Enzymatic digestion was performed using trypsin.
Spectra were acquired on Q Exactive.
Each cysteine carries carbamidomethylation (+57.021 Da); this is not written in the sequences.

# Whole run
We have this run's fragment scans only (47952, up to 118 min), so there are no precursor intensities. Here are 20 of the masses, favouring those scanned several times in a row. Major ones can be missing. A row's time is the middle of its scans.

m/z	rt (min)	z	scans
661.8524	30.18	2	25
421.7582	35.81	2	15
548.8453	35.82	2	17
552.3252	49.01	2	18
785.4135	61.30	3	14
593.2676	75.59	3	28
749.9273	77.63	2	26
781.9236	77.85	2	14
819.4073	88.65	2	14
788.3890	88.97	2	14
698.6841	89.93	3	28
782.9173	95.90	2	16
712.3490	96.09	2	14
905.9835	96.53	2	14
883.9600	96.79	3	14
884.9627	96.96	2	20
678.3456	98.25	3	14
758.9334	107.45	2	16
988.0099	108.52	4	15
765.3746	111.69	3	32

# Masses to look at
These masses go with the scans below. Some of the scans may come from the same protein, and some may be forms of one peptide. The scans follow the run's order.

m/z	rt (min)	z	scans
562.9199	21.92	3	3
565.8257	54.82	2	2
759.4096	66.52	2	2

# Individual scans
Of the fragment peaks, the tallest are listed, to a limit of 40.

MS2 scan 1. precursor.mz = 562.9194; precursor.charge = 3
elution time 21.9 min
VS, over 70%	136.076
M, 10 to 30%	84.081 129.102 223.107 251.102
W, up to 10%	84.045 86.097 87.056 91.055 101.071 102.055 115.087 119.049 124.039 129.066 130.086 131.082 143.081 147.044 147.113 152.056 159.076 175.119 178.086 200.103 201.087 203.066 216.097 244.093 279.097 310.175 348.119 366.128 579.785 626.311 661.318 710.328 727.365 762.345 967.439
Proposed sequence: YSDYSTDK(+14.02)STNTYK
Reliability: unlikely, 35%
Could also be: YSDYSTD(+14.02)KSTNTYK (unlikely, 35%)
Matched peaks under the best match: 84.08 immonium K-NH3 | 87.06 immonium N | 129.10 y1-H2O | 130.09 y1-NH3 | 136.08 immonium Y | 147.11 y1 | 203.07 SD internal | 216.10 TN internal | 223.11 a2 | 251.10 b2 | 279.10 DY internal | 310.18 y2 | 348.12 b3-H2O | 366.13 b3 | 579.79 y10^2+ | 626.31 y5 | 661.32 y11^2+ | 762.35 y13^2+

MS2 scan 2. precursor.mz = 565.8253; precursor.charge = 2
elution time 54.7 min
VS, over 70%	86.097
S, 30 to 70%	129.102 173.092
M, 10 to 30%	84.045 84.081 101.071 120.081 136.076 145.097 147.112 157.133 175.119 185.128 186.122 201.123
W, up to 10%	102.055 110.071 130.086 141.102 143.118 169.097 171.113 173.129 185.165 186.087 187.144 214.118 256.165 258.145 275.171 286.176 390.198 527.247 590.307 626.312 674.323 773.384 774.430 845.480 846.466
Proposed sequence: TALAALSLDQK
Reliability: confident, 99%
Matched peaks: 84.05 immonium Q-NH3 | 84.08 immonium K-NH3 | 86.10 immonium L/I | 101.07 immonium Q | 129.10 y1-H2O | 130.09 y1-NH3 | 145.10 a2 | 147.11 y1 | 157.13 AL-CO internal | 173.09 b2 | 173.13 LS-CO internal | 185.13 AL internal | 201.12 LS internal | 256.17 ALA internal | 258.15 y2-NH3 | 275.17 y2 | 286.18 b3 | 390.20 y3 | 590.31 y5 | 774.43 y7 | 845.48 y8

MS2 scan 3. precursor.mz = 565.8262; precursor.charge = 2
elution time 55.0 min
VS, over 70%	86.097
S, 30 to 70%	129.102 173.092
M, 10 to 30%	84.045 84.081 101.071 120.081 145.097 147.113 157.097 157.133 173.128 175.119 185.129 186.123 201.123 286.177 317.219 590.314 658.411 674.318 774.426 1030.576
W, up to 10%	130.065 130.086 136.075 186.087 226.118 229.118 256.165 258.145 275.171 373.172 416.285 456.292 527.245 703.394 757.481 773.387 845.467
The same precursor as scan 2 and at about the same time. Shared peaks include that scan's b2, b3, y1, y2, y5, y7 and y8.
Proposed sequence: TALAALSLDQK
Reliability: confident, 99%
Matched peaks: 84.05 immonium Q-NH3 | 84.08 immonium K-NH3 | 86.10 immonium L/I | 101.07 immonium Q | 129.10 y1-H2O | 130.09 y1-NH3 | 145.10 a2 | 147.11 y1 | 157.13 AL-CO internal | 173.09 b2 | 173.13 LS-CO internal | 185.13 AL internal | 201.12 LS internal | 229.12 LD internal | 256.17 ALA internal | 258.15 y2-NH3 | 275.17 y2 | 286.18 b3 | 373.17 y3-NH3 | 590.31 y5 | 703.39 y6 | 774.43 y7 | 845.47 y8
Likely also present: VGDTVEIVGLK, 2+, precursor 565.33. Ions: 157.10 b2 | 317.22 y3 | 416.29 y4 | 658.41 y6 | 757.48 y7 | 1030.58 y10

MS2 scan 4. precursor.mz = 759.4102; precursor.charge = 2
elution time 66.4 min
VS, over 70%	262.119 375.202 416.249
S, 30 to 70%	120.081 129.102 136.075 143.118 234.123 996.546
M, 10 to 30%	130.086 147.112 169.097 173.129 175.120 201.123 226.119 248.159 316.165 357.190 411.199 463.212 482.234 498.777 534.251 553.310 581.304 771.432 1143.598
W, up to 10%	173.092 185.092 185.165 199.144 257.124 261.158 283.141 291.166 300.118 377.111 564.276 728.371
Proposed sequence: NFLFPQGQAVPATK
Reliability: confident, 99%
Matched peaks: 120.08 immonium F | 129.10 y1-H2O | 130.09 y1-NH3 | 147.11 y1 | 169.10 PA internal | 173.09 AT internal | 226.12 PQ internal | 234.12 a2 | 248.16 y2 | 257.12 GQA internal | 261.16 FL internal | 262.12 b2 | 283.14 PQG internal | 357.19 b3-H2O | 375.20 b3 | 411.20 PQGQ internal | 416.25 y4 | 482.23 PQGQA internal | 498.78 y10^2+ | 581.30 PQGQAV internal | 771.43 y8 | 996.55 y10

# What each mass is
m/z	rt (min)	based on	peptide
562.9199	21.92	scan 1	YSDYSTDK(+14.02)STNTYK (only a guess)
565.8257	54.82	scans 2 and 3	TALAALSLDQK
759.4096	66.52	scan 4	NFLFPQGQAVPATK